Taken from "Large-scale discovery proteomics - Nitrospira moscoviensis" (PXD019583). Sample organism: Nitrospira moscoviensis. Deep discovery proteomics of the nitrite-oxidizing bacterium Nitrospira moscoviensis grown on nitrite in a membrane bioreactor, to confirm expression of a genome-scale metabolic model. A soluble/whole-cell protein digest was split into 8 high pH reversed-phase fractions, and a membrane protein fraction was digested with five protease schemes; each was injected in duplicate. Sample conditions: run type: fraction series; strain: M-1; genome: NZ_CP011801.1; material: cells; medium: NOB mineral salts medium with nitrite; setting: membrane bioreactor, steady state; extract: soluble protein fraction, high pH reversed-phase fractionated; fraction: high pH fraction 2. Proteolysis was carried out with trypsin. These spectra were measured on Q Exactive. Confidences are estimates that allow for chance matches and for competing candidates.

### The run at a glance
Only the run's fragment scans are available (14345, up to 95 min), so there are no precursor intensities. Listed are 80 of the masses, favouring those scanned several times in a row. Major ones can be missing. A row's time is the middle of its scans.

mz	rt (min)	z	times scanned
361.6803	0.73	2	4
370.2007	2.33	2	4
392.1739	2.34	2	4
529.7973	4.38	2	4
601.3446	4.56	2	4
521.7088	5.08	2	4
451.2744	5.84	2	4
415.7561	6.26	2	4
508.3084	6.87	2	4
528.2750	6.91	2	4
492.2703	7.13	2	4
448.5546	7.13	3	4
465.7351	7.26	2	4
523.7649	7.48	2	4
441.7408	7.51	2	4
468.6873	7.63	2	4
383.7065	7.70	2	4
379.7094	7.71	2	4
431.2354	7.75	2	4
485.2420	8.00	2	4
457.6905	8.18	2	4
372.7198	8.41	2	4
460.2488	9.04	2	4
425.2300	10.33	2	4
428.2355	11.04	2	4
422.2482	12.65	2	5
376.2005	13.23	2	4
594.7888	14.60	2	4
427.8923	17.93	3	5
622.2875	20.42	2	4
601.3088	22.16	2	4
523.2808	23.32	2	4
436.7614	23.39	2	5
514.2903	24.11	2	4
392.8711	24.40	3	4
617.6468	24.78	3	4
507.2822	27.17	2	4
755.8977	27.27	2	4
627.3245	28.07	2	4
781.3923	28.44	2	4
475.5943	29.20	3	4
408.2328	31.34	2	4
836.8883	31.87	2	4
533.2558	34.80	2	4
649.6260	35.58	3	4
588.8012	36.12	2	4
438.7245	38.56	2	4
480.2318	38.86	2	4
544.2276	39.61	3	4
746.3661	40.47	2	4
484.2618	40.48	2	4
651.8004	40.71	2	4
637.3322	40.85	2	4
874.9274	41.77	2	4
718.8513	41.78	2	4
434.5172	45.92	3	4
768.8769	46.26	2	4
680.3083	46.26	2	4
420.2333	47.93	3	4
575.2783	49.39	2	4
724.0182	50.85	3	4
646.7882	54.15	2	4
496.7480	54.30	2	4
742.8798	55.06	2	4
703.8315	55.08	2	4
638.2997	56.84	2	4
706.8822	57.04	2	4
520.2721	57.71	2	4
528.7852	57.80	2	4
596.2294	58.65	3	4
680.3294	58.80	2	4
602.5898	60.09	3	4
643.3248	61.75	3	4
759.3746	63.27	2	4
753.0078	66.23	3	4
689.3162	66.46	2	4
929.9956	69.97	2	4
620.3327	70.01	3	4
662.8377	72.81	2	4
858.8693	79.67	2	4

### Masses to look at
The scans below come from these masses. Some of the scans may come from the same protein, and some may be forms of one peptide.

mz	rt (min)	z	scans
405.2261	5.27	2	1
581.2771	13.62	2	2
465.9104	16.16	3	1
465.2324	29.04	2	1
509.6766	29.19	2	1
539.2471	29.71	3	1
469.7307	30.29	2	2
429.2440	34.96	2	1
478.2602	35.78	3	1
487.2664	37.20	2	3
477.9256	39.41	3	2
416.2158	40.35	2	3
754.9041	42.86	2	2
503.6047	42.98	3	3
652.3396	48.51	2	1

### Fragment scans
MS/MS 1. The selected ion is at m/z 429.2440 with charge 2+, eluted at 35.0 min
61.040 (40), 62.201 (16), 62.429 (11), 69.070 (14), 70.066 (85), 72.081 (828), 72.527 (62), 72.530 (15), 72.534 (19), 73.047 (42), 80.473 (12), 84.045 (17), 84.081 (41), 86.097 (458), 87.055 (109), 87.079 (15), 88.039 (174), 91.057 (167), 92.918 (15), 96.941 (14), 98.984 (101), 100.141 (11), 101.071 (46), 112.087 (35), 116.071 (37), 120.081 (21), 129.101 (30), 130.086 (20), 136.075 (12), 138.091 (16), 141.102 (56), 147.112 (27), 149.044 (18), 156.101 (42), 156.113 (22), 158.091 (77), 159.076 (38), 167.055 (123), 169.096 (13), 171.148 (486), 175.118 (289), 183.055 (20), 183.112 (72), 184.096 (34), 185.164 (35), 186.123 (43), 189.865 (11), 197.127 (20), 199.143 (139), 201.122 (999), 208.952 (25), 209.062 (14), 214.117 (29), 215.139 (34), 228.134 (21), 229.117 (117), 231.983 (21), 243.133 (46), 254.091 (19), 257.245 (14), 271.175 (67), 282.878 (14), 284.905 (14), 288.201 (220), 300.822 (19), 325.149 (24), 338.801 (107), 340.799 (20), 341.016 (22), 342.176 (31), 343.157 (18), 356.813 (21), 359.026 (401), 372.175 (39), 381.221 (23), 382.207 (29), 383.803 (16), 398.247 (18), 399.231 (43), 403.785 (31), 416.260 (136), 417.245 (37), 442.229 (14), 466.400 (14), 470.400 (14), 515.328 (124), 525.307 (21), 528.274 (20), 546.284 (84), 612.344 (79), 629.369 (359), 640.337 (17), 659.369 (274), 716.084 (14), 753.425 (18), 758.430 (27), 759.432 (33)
Ions assigned:
Imm-V: 72.081
Imm-Q-NH3: 84.045
Imm-L/I: 86.097
Imm-N: 87.055
a1: 88.039
Imm-Q: 101.071
Imm-R-NH3: 112.087
y1-NH3: 158.091
y1: 175.118
int. NV-CO: 186.123
a2: 201.122
int. NV: 214.117
int. LN: 228.134
b2: 229.117
y2-NH3: 271.175
y2: 288.201
b3-H2O: 325.149
int. NVQ: 342.176
b3: 343.157
y3-H2O: 398.247
y3-NH3: 399.231
y3: 416.260
b4: 442.229
y4: 515.328
y5-NH3: 612.344
y5: 629.369
Best match: DLNVQIR (0.99)

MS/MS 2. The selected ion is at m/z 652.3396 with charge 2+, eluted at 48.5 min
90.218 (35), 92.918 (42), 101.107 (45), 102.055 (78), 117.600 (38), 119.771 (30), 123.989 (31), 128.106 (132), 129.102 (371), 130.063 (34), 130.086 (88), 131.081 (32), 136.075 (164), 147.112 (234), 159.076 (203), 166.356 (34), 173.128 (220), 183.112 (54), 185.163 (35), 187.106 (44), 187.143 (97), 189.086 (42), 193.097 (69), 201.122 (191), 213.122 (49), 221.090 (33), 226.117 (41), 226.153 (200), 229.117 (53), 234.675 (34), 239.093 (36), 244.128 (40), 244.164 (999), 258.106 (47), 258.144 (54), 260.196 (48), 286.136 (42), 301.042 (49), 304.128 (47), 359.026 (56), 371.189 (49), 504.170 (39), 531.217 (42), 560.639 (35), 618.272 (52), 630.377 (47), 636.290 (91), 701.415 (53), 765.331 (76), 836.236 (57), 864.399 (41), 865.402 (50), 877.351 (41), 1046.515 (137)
Ions assigned:
Imm-K: 101.107
Imm-E: 102.055
y1-H2O: 129.102
y1-NH3: 130.086
a2: 131.081
y1: 147.112
b2: 159.076
b3: 258.144
y2: 260.196
y5: 630.377
y6: 701.415
Best match: TGVSEEALQEIK (0.99)

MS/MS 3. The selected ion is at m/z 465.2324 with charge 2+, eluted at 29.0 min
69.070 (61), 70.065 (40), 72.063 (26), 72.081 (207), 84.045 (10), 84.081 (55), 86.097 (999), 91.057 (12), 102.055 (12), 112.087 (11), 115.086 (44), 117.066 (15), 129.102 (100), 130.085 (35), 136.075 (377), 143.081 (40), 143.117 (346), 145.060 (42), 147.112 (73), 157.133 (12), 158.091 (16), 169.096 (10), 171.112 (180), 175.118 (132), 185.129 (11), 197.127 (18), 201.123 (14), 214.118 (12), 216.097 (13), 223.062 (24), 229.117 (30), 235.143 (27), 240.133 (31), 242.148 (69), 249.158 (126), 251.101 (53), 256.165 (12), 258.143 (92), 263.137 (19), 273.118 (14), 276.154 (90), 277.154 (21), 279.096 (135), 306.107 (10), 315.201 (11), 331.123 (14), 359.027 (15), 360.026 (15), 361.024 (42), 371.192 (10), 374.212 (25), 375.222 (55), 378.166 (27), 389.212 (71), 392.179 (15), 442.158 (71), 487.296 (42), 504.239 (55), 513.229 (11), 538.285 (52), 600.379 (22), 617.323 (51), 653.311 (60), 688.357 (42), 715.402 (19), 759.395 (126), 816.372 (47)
Ions assigned:
Imm-V: 72.081
Imm-E-H2O: 84.045
Imm-K-NH3: 84.081
Imm-L/I: 86.097
Imm-E: 102.055
y1-H2O: 129.102
y1-NH3: 130.085
Imm-Y: 136.075
y1: 147.112
int. VE-CO: 201.123
int. VE: 229.117
int. YV-CO: 235.143
a2: 249.158
int. YD-CO: 251.101
y2-H2O: 258.143
int. YV: 263.137
y2: 276.154
b2: 277.154
int. YD: 279.096
y3: 375.222
int. DYV: 378.166
b3: 392.179
int. YDY: 442.158
y4: 538.285
y5: 653.311
y6: 816.372
Best match: IYDYVEK (0.99)
Probable second peptide in the scan: SGADLLAQR [z=2] - b2 145.060, y1 175.118, b3 216.097, b4 331.123, y3 374.212, y4 487.296, y5 600.379, y6 715.402

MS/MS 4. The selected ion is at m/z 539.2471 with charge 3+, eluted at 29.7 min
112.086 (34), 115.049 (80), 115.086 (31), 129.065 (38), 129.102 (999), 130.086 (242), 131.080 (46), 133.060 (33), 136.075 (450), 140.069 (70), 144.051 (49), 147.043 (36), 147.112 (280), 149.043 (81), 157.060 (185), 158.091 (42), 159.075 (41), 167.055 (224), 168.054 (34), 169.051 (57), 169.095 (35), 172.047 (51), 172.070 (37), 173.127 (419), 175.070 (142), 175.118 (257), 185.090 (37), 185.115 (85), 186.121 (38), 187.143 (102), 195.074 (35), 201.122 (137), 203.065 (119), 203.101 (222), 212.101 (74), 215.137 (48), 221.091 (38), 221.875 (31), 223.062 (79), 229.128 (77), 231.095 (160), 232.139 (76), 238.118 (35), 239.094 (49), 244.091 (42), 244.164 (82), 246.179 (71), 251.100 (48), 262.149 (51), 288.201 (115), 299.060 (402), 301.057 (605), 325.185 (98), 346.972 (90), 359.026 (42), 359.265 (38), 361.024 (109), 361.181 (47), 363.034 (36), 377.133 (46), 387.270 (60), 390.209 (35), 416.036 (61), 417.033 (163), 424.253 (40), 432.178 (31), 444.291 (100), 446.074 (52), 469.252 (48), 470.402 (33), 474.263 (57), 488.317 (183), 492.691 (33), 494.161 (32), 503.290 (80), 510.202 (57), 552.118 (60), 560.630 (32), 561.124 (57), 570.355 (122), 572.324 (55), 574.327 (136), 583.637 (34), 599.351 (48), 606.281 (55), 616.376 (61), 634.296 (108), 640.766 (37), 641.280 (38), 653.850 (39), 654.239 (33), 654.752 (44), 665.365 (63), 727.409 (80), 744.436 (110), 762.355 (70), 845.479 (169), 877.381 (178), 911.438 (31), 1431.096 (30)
Ions assigned: -
Best match: no reliable match

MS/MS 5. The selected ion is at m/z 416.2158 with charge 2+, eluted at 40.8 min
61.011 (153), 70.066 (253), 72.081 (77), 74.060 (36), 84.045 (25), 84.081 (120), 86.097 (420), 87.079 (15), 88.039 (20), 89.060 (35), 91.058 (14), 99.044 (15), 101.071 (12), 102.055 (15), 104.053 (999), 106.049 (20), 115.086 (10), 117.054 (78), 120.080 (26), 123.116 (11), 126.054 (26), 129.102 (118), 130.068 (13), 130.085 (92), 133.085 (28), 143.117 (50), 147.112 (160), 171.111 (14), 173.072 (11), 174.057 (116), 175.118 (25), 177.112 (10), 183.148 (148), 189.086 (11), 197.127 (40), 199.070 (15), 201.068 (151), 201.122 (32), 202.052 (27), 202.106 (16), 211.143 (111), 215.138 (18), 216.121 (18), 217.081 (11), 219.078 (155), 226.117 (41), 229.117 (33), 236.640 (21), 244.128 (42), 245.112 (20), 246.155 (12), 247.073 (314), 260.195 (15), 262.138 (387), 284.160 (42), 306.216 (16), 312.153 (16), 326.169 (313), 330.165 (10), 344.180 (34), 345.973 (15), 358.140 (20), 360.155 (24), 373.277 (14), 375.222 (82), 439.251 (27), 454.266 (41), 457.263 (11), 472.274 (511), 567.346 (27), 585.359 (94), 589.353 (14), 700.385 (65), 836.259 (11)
Ions assigned:
Imm-P: 70.066
Imm-K-NH3: 84.081
Imm-L/I: 86.097
Imm-D: 88.039
Imm-M: 104.053
y1-H2O: 129.102
y1-NH3: 130.085
y1: 147.112
int. LP-CO: 183.148
int. DL-CO: 201.122
int. LP: 211.143
a2: 219.078
int. DL: 229.117
y4++: 236.640
y2-H2O: 244.128
y2-NH3: 245.112
b2: 247.073
y2: 262.138
int. DLP: 326.169
b3: 360.155
y3: 375.222
int. DLPL: 439.251
y4-H2O: 454.266
y4: 472.274
y5-H2O: 567.346
y5: 585.359
y6: 700.385
Best match: MDLPLDK (0.99)

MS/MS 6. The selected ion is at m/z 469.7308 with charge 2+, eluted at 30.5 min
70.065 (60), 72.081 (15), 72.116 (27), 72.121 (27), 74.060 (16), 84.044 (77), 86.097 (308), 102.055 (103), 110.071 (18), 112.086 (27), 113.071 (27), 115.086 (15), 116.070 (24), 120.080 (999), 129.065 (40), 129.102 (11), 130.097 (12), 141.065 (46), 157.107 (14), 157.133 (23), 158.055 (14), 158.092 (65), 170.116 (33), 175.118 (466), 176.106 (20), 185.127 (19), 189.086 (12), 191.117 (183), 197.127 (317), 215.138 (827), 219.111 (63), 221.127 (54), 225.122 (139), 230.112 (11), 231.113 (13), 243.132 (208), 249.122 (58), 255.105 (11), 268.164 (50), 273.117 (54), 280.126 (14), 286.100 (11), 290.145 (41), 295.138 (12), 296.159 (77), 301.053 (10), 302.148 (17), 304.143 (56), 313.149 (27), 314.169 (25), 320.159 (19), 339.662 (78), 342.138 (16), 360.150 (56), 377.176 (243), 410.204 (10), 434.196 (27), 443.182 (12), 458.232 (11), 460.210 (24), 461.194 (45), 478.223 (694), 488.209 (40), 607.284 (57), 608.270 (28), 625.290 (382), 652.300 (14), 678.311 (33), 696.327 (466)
Ions assigned:
Imm-T: 74.060
Imm-E-H2O: 84.044
Imm-L/I: 86.097
a1: 102.055
Imm-R-NH3: 112.086
Imm-F: 120.080
y1-H2O: 157.107
int. LA-CO: 157.133
y1-NH3: 158.092
y1: 175.118
int. LA: 185.127
int. TS: 189.086
int. AF-CO: 191.117
a2: 215.138
int. AF: 219.111
int. FT-CO: 221.127
b2-H2O: 225.122
int. FT-H2O: 231.113
b2: 243.132
int. FT: 249.122
y2-NH3: 273.117
y2: 290.145
b3-H2O: 296.159
int. AFT-H2O: 302.148
y5-H2O++: 304.143
y5++: 313.149
b3: 314.169
int. AFT: 320.159
y6-H2O++: 339.662
y3-NH3: 360.150
y3: 377.176
y4-H2O: 460.210
y4-NH3: 461.194
y4: 478.223
y5-H2O: 607.284
y5-NH3: 608.270
y5: 625.290
y6-H2O: 678.311
y6: 696.327
Best match: ELAFTSDR (0.99)

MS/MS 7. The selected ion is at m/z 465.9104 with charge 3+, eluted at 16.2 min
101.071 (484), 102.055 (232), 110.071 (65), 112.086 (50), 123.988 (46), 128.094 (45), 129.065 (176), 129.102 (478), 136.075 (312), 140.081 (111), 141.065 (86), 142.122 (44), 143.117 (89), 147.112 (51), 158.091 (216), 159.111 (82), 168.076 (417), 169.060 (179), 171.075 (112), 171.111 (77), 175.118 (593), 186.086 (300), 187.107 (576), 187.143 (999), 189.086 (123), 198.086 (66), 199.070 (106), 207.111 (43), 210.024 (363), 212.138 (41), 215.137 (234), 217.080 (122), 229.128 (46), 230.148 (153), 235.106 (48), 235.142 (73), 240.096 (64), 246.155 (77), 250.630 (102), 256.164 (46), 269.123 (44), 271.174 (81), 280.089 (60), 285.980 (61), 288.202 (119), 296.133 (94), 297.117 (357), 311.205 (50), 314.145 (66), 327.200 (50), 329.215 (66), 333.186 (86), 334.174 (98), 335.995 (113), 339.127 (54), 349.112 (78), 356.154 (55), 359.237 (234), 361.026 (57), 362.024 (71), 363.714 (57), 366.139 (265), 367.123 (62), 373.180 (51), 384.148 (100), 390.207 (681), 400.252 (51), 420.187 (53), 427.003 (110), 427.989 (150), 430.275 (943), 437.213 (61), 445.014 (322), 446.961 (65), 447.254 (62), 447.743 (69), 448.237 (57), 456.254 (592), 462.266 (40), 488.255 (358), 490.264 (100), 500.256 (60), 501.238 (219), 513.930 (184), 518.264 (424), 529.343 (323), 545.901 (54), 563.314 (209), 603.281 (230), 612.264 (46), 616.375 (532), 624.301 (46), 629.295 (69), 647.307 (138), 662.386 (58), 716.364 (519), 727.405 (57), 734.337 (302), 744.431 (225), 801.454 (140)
Ions assigned:
Imm-Q: 101.071
Imm-E: 102.055
Imm-R-NH3: 112.086
Imm-Y: 136.075
y1-NH3: 158.091
y1: 175.118
b2-H2O: 212.138
y2-NH3: 229.128
b2: 230.148
y2: 246.155
y5-H2O++: 250.630
b3-H2O: 311.205
b3: 329.215
y3: 333.186
int. VAY: 334.174
y4-NH3: 373.180
y4: 390.207
b4: 400.252
int. KVAY: 462.266
y5-H2O: 500.256
y5-NH3: 501.238
y5: 518.264
b5: 563.314
y6-H2O: 629.295
y6: 647.307
b6: 662.386
y7: 734.337
Best match: TKVAYVSEQGSAR (0.99)

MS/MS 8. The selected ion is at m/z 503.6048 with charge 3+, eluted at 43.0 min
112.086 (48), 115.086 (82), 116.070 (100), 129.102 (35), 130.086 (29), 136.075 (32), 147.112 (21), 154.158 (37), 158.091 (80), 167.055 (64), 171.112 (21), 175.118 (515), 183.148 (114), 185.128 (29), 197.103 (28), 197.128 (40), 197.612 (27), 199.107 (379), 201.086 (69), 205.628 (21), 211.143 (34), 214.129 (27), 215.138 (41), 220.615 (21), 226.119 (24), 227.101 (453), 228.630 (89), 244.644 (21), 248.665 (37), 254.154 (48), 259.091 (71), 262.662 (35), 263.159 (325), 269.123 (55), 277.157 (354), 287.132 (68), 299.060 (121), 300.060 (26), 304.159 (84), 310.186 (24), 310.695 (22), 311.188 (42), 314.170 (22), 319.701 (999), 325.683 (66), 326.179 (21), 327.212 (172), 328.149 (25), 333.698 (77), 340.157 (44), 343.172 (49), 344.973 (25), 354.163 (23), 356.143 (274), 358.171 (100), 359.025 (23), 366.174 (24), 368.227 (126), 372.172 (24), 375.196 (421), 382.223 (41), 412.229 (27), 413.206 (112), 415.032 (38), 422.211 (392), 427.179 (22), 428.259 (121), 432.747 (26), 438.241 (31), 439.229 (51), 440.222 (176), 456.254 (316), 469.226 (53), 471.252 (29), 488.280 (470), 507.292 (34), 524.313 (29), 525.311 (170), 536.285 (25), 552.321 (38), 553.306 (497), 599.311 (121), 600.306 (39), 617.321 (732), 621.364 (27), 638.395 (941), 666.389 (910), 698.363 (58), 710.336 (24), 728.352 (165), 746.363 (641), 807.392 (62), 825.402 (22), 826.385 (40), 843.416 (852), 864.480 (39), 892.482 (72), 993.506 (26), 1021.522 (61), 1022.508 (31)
Ions assigned:
Imm-R-NH3: 112.086
y1-NH3: 158.091
b2: 171.112
y1: 175.118
int. PL-CO: 183.148
int. IA: 185.128
int. EP-CO: 199.107
int. AE: 201.086
int. PL: 211.143
int. GR: 214.129
int. EP: 227.101
b4++: 228.630
y4++: 244.644
int. EE: 259.091
b5++: 277.157
y2-NH3: 287.132
y2: 304.159
b3-NH3: 310.186
int. EIA: 314.170
b3: 327.212
b6++: 333.698
int. GRE: 343.172
int. EEI-H2O: 354.163
int. PEE: 356.143
y3-NH3: 358.171
int. EEI: 372.172
y3: 375.196
b7++: 382.223
y7-H2O++: 413.206
y7++: 422.211
a4: 428.259
b4-H2O: 438.241
b4-NH3: 439.229
int. GREP: 440.222
b4: 456.254
int. LPEE: 469.226
y4-NH3: 471.252
y4: 488.280
a5: 525.311
b5: 553.306
y5-H2O: 599.311
y5: 617.321
a6: 638.395
b6: 666.389
y12++: 698.363
y6-H2O: 728.352
y6: 746.363
y7-H2O: 825.402
y7-NH3: 826.385
y7: 843.416
b8: 892.482
b9: 1021.522
Best match: LGREPLPEEIAER (0.99)

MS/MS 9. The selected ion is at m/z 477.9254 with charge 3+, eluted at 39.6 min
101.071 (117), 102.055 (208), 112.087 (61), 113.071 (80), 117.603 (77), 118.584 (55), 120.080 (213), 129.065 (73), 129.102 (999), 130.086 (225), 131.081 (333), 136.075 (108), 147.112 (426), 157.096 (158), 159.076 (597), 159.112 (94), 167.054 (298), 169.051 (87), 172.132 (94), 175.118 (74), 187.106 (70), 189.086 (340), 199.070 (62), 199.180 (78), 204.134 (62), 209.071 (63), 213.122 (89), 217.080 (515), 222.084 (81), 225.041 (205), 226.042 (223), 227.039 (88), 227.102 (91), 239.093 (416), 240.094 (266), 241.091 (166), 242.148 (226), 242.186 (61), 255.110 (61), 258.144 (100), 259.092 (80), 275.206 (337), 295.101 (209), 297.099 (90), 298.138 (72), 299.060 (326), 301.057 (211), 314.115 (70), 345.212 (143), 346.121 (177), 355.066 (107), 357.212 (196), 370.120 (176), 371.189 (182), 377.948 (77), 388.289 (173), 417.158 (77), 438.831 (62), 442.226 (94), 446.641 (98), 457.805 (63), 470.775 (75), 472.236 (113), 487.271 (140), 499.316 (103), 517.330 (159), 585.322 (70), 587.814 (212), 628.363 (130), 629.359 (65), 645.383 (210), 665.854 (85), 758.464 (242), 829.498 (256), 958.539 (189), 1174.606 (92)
Relative to scan 2, this peptide measures about 128.09 Da heavier. Shared peaks include scan 2's b2, b3 and y1. Moved by the same mass: scan 2's y2 to 388.289 (y3 here), y5 to 758.464 (y6 here), y6 to 829.498 (y7 here).
Ions assigned:
Imm-Q: 101.071
Imm-E: 102.055
y1-H2O: 129.102
y1-NH3: 130.086
a2: 131.081
y1: 147.112
b2: 159.076
b3: 258.144
y2: 275.206
int. SEE: 346.121
int. LQE: 371.189
y3: 388.289
int. SEEA: 417.158
int. EALQ: 442.226
y8-H2O++: 470.775
y4-H2O: 499.316
y4: 517.330
y10++: 587.814
y5-NH3: 628.363
y5: 645.383
y12++: 665.854
y6: 758.464
y7: 829.498
y8: 958.539
y10: 1174.606
Best match: TGVSEEALQEIKK (0.99)

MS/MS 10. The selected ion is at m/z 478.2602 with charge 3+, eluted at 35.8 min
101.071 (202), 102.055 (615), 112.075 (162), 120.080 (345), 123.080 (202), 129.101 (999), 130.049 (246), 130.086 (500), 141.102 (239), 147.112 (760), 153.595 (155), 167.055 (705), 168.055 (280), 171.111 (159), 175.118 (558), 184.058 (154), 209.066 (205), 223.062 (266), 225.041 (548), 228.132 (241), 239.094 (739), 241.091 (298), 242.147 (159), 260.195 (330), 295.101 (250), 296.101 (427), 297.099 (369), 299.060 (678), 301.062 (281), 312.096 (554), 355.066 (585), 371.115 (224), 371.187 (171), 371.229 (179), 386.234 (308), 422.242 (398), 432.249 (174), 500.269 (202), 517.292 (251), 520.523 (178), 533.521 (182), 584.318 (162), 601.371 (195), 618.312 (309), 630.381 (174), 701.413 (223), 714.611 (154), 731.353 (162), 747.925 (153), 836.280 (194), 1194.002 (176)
Ions assigned:
Imm-Q: 101.071
Imm-E: 102.055
y1-H2O: 129.101
y1-NH3: 130.086
y1: 147.112
b5-H2O++: 228.132
y2: 260.195
y3-H2O: 371.229
b4: 386.234
y4-NH3: 500.269
y4: 517.292
y5: 630.381
y6: 701.413
b7: 731.353
Best match: KTGVSEEALQEIK isolated at M+1 (0.99)

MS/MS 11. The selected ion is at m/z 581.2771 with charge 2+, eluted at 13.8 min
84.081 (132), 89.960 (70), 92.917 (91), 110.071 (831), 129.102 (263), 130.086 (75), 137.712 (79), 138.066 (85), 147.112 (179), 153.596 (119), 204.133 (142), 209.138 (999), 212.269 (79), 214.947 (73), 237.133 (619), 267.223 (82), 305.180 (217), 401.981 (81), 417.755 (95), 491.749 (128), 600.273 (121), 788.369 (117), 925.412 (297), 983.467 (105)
Ions assigned:
Imm-K-NH3: 84.081
Imm-H: 110.071
y1-H2O: 129.102
y1-NH3: 130.086
y1: 147.112
y2: 204.133
a2: 209.138
b2: 237.133
y3: 305.180
b5: 600.273
y8: 925.412
Best match: HVTFDEQTGK (0.99)

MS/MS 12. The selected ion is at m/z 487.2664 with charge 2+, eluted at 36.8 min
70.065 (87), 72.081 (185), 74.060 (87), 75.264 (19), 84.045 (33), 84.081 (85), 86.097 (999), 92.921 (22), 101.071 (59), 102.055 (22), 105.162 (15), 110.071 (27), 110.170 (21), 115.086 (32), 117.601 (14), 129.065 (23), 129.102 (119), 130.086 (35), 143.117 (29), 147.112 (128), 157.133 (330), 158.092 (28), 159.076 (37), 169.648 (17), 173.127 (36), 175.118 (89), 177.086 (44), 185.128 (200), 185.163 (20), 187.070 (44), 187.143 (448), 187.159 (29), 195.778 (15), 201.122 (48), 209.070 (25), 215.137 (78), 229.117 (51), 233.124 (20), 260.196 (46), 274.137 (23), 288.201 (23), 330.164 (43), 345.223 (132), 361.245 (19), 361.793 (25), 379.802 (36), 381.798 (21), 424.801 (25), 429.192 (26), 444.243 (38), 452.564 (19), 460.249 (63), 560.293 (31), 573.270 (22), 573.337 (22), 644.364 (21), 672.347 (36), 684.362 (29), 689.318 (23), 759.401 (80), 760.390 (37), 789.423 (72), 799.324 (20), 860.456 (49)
Ions assigned:
Imm-V: 72.081
a1: 74.060
Imm-L/I: 86.097
int. AL-CO: 157.133
y1-NH3: 158.092
int. DA-CO: 159.076
y1: 175.118
int. AL: 185.128
int. DA: 187.070
a2: 187.143
int. LD-CO: 201.122
b2: 215.137
int. LD: 229.117
b3: 330.164
y3: 345.223
y4: 460.249
y5: 573.337
y6: 644.364
y7: 759.401
Best match: TLDALN(+0.98)AVR (0.99)

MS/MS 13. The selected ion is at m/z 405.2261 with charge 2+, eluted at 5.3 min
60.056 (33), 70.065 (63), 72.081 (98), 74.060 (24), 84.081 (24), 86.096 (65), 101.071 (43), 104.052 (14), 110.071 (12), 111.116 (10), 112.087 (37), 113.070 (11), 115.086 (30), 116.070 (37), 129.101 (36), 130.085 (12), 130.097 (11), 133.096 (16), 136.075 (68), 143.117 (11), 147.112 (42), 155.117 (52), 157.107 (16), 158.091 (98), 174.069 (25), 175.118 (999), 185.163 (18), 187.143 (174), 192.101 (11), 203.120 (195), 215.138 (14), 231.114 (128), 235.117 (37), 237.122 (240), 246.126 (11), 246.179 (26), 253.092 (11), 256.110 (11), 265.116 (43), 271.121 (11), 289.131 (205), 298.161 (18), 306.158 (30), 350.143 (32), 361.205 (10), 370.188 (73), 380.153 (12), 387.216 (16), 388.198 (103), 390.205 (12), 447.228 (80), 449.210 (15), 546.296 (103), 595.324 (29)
Ions assigned:
Imm-P: 70.065
Imm-V: 72.081
a1: 74.060
Imm-K-NH3: 84.081
Imm-L/I: 86.096
Imm-H: 110.071
y1-H2O: 129.101
y1-NH3: 130.085
y1: 147.112
a2: 187.143
b2: 215.138
y2: 246.179
y5++: 298.161
y3: 361.205
Best match: TLPHDVK (0.95)

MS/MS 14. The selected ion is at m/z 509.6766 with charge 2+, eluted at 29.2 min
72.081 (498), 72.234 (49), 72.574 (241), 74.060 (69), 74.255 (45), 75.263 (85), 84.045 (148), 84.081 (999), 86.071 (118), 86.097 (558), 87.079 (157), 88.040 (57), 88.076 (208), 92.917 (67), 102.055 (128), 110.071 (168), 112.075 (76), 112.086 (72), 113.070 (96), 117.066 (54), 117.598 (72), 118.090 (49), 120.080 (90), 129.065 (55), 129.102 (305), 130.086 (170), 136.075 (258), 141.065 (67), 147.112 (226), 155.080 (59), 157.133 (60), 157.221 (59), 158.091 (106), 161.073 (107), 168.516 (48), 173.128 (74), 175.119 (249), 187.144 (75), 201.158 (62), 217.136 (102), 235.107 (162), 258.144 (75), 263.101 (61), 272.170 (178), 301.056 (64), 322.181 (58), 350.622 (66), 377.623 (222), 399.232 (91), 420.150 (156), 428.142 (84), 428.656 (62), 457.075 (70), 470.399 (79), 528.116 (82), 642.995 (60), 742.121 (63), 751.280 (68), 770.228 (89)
Ions assigned: -
Best match: no confident match

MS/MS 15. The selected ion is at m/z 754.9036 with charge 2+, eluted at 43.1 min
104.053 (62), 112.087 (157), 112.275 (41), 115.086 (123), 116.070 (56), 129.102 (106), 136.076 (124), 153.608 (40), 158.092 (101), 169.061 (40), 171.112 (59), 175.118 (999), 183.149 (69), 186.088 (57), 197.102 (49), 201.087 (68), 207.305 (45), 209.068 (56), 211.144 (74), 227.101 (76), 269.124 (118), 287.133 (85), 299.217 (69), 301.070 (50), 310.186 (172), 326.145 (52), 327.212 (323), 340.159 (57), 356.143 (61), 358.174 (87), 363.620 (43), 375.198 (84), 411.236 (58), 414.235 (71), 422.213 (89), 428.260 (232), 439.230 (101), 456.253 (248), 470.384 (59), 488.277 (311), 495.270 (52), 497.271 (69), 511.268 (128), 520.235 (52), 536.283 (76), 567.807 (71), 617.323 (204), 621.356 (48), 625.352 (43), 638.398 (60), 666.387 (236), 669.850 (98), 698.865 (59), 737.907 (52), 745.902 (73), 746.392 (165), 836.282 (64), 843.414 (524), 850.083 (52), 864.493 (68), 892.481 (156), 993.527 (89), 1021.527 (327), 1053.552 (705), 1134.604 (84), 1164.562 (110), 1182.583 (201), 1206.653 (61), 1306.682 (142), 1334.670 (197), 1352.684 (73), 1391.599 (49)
Same neutral mass as scan 8, at another charge and at about the same time. Recurring here: scan 8's b8, b9, y1, y3, y4, y5, y7 and y7++.
Ions assigned:
Imm-R-NH3: 112.087
y1-NH3: 158.092
b2: 171.112
y1: 175.118
int. PL-CO: 183.149
int. AE: 201.087
int. PL: 211.144
int. EP: 227.101
y2-NH3: 287.133
a3: 299.217
b3-NH3: 310.186
b3: 327.212
int. PEE: 356.143
y3-NH3: 358.174
y3: 375.198
y7++: 422.213
a4: 428.260
b4-NH3: 439.230
b4: 456.253
y4: 488.277
b9++: 511.268
b5-NH3: 536.283
b10++: 567.807
y5: 617.323
a6: 638.398
b6: 666.387
y11++: 669.850
p-H2O++: 745.902
p-NH3++: 746.392
y7: 843.414
a8: 864.493
b8: 892.481
a9: 993.527
b9: 1021.527
y9: 1053.552
b10: 1134.604
y10: 1182.583
b12: 1334.670
Best match: LGREPLPEEIAER (0.99)

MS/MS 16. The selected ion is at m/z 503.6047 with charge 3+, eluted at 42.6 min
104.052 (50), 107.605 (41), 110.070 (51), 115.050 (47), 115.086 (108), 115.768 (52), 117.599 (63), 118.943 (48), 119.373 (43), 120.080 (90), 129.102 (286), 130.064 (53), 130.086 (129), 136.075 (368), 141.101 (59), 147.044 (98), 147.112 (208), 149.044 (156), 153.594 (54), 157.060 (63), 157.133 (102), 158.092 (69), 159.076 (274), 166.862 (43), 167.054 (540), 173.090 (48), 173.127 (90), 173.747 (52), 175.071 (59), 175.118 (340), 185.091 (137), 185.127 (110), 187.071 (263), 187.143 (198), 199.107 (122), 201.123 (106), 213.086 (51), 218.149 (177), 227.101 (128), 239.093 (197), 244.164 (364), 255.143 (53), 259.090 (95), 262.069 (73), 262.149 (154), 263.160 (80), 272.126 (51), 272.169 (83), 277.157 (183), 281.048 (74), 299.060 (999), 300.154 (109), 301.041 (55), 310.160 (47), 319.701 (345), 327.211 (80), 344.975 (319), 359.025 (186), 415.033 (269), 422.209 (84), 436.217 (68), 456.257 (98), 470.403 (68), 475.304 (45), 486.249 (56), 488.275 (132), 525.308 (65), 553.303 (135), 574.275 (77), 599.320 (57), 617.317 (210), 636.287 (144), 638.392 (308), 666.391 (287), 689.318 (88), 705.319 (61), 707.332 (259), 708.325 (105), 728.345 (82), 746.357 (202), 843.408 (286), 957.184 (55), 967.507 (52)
The same precursor as scan 8 and at about the same time. Recurring here: scan 8's b5++, b6, y1, y4, y5, y6, y7 and y7++.
Ions assigned:
y1-NH3: 158.092
y1: 175.118
b5++: 277.157
y5-H2O++: 300.154
b3: 327.211
y7++: 422.209
b4: 456.257
y4: 488.275
a5: 525.308
b5: 553.303
y5-H2O: 599.320
y5: 617.317
a6: 638.392
b6: 666.391
y6-H2O: 728.345
y6: 746.357
y7: 843.408
Best match: LGREPLPEEIAER (0.99)

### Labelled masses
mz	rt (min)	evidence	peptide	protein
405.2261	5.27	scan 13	TLPHDVK	Uncharacterized protein (A0A0K2G9R6)
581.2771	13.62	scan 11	HVTFDEQTGK	Uncharacterized protein (A0A0K2G9R6)
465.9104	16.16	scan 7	TKVAYVSEQGSAR	tolB
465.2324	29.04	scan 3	IYDYVEK	Uncharacterized protein (A0A0K2G9R6)
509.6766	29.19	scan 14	unknown	-
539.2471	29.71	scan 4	unknown	-
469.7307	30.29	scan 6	ELAFTSDR	tolB
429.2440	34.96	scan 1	DLNVQIR	rpoD
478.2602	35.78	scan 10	KTGVSEEALQEIK isolated at M+1	rpoD
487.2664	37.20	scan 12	TLDALN(+0.98)AVR	rpoD
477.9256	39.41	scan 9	TGVSEEALQEIKK	rpoD
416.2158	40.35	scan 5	MDLPLDK	rpoD
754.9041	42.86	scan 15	LGREPLPEEIAER	rpoD
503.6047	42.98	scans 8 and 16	LGREPLPEEIAER	rpoD
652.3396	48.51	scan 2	TGVSEEALQEIK	rpoD

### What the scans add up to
- Scans 1, 2, 5, 8, 9, 10, 12, 15 and 16: 7 peptides of RNA polymerase sigma factor SigA (rpoD, A0A0K2G9K6). These scans cover residues 198-206, 266-272, 312-325 and 465-484 of its 605 residues.
- Scans 3, 11 and 13: 3 peptides of Uncharacterized protein (NITMOv2_1173, A0A0K2G9R6). These scans cover residues 115-121, 277-283 and 355-364 of its 507 residues.
- Scans 6 and 7: 2 peptides of Protein TolB (tolB, A0A0K2GGW8). These scans cover residues 177-189 and 311-318 of its 442 residues.